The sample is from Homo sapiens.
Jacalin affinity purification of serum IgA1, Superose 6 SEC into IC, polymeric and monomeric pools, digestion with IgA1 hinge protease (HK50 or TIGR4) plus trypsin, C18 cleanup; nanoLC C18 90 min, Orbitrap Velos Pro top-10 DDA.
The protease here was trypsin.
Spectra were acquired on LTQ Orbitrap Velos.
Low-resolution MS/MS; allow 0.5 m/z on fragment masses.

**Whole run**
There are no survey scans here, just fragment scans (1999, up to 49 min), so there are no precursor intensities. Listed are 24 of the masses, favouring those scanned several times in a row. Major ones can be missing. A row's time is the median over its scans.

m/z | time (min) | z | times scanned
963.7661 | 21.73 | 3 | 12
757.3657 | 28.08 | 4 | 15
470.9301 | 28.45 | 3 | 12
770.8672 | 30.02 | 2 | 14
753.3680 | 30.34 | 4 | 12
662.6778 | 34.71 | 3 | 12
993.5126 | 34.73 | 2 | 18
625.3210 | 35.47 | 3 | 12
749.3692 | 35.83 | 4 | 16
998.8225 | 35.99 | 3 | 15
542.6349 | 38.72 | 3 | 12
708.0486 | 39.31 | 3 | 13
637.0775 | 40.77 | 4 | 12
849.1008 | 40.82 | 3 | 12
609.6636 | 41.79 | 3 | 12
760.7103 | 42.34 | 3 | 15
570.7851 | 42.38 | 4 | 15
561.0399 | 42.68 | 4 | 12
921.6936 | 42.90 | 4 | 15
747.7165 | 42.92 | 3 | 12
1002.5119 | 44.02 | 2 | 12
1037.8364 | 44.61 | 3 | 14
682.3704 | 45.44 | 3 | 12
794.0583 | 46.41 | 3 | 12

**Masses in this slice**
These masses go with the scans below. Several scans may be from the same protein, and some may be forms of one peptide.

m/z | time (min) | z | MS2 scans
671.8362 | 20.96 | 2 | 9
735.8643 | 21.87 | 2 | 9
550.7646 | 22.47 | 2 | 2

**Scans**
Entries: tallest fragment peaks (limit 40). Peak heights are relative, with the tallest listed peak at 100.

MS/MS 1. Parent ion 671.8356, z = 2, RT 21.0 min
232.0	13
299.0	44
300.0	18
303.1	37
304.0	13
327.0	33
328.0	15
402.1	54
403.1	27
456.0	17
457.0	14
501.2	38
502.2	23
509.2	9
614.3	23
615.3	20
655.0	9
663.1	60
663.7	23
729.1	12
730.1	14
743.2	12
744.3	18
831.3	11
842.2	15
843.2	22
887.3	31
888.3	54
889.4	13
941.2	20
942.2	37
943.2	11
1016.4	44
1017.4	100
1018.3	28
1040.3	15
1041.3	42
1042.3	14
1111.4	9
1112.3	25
First choice: YYEGSEIVVAGR (confidence 0.99)
From: Inter-alpha-trypsin inhibitor heavy chain H1 (ITIH1, P19827)
Fragment annotation:
232.0  y2
299.0  a2
303.1  y3
327.0  b2
402.1  y4
456.0  b3
501.2  y5
614.3  y6
663.1  parent-H2O 2+
729.1  b6
743.2  y7
842.2  b7
887.3  y9
941.2  b8
1016.4  y10
1040.3  b9
1111.4  b10

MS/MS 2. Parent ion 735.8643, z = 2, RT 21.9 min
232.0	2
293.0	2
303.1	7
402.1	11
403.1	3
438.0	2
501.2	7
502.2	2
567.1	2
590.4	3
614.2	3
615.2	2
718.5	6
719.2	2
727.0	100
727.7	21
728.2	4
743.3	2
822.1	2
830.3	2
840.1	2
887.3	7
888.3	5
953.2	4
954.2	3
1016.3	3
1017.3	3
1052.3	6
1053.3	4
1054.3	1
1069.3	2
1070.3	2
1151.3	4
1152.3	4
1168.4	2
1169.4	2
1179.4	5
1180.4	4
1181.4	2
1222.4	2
Against scan 1, the neutral mass is about 128.06 Da heavier. Recurring here: that scan's y2, y3, y4, y5, y6, y7, y9 and y10. Moved by the same mass: scan 1's b8 to 1069.3 (b9 here).
First choice: QYYEGSEIVVAGR (confidence 0.99)
From: Inter-alpha-trypsin inhibitor heavy chain H1 (ITIH1, P19827)
Fragment annotation:
232.0  y2
303.1  y3
402.1  y4
403.1  y4 M+1
438.0  b3-NH3
501.2  y5
502.2  y5 M+1
567.1  b4-NH3
590.4  y11 2+
614.2  y6
727.0  parent-H2O 2+
727.7  parent-NH3 2+
743.3  y7
887.3  y9
888.3  y9 M+1
953.2  b8-NH3
1016.3  y10
1017.3  y10 M+1
1052.3  b9-NH3
1053.3  b9-NH3 M+1
1069.3  b9
1151.3  b10-NH3
1152.3  b10-NH3 M+1
1179.4  y11
1180.4  y11 M+1

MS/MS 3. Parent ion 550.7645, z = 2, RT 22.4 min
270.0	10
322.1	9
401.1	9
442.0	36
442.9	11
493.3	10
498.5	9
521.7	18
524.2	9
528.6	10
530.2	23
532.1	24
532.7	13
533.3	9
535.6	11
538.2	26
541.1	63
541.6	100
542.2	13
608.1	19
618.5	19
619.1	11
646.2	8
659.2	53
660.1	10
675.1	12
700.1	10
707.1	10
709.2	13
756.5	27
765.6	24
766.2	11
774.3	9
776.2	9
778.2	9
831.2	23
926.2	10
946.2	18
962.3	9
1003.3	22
First choice: PGDGDEELLR (confidence 0.99)
From: Protein AMBP (AMBP, P02760)
Fragment annotation:
270.0  b3 or y2-H2O
401.1  y3
442.0  b5
442.9  b5 M+1
530.2  y4
541.6  parent-H2O 2+
659.2  y5
660.1  y5 M+1
700.1  b7
774.3  y6
831.2  y7
926.2  b9
946.2  y8
1003.3  y9

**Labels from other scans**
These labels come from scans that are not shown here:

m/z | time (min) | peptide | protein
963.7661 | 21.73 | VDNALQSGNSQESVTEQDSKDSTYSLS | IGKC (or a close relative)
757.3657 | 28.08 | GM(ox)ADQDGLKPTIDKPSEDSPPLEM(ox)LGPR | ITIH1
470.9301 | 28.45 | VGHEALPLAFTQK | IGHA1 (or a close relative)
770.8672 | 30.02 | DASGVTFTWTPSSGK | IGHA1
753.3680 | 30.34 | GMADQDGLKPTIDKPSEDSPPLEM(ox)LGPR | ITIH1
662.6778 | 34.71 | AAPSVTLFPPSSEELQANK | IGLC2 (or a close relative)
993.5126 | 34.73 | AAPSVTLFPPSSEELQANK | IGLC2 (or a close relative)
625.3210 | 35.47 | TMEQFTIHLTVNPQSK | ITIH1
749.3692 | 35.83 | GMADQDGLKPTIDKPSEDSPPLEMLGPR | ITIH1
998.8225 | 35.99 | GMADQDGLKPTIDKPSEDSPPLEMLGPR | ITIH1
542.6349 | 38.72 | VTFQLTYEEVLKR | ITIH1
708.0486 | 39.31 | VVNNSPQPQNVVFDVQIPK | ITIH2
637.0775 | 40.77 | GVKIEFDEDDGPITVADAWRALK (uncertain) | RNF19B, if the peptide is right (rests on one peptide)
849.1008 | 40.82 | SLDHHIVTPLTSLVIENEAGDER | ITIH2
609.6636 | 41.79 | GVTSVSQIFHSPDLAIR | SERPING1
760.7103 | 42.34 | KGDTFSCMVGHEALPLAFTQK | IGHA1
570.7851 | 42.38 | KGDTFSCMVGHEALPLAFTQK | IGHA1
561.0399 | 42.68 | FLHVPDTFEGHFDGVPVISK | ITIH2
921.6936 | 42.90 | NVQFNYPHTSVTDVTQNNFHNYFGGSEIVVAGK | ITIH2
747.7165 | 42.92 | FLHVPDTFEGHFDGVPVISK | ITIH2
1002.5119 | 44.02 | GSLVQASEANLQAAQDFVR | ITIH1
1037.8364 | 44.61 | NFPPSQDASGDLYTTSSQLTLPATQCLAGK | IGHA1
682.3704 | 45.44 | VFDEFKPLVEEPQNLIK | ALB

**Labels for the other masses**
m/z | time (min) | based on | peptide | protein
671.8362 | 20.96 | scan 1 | YYEGSEIVVAGR | ITIH1
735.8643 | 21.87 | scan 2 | QYYEGSEIVVAGR | ITIH1
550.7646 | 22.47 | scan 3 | PGDGDEELLR | AMBP
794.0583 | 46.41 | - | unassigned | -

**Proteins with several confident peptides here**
- Scans 1 and 2: 2 peptides of Inter-alpha-trypsin inhibitor heavy chain H1 (ITIH1, P19827). These scans cover residues 502-514 of its 911 residues.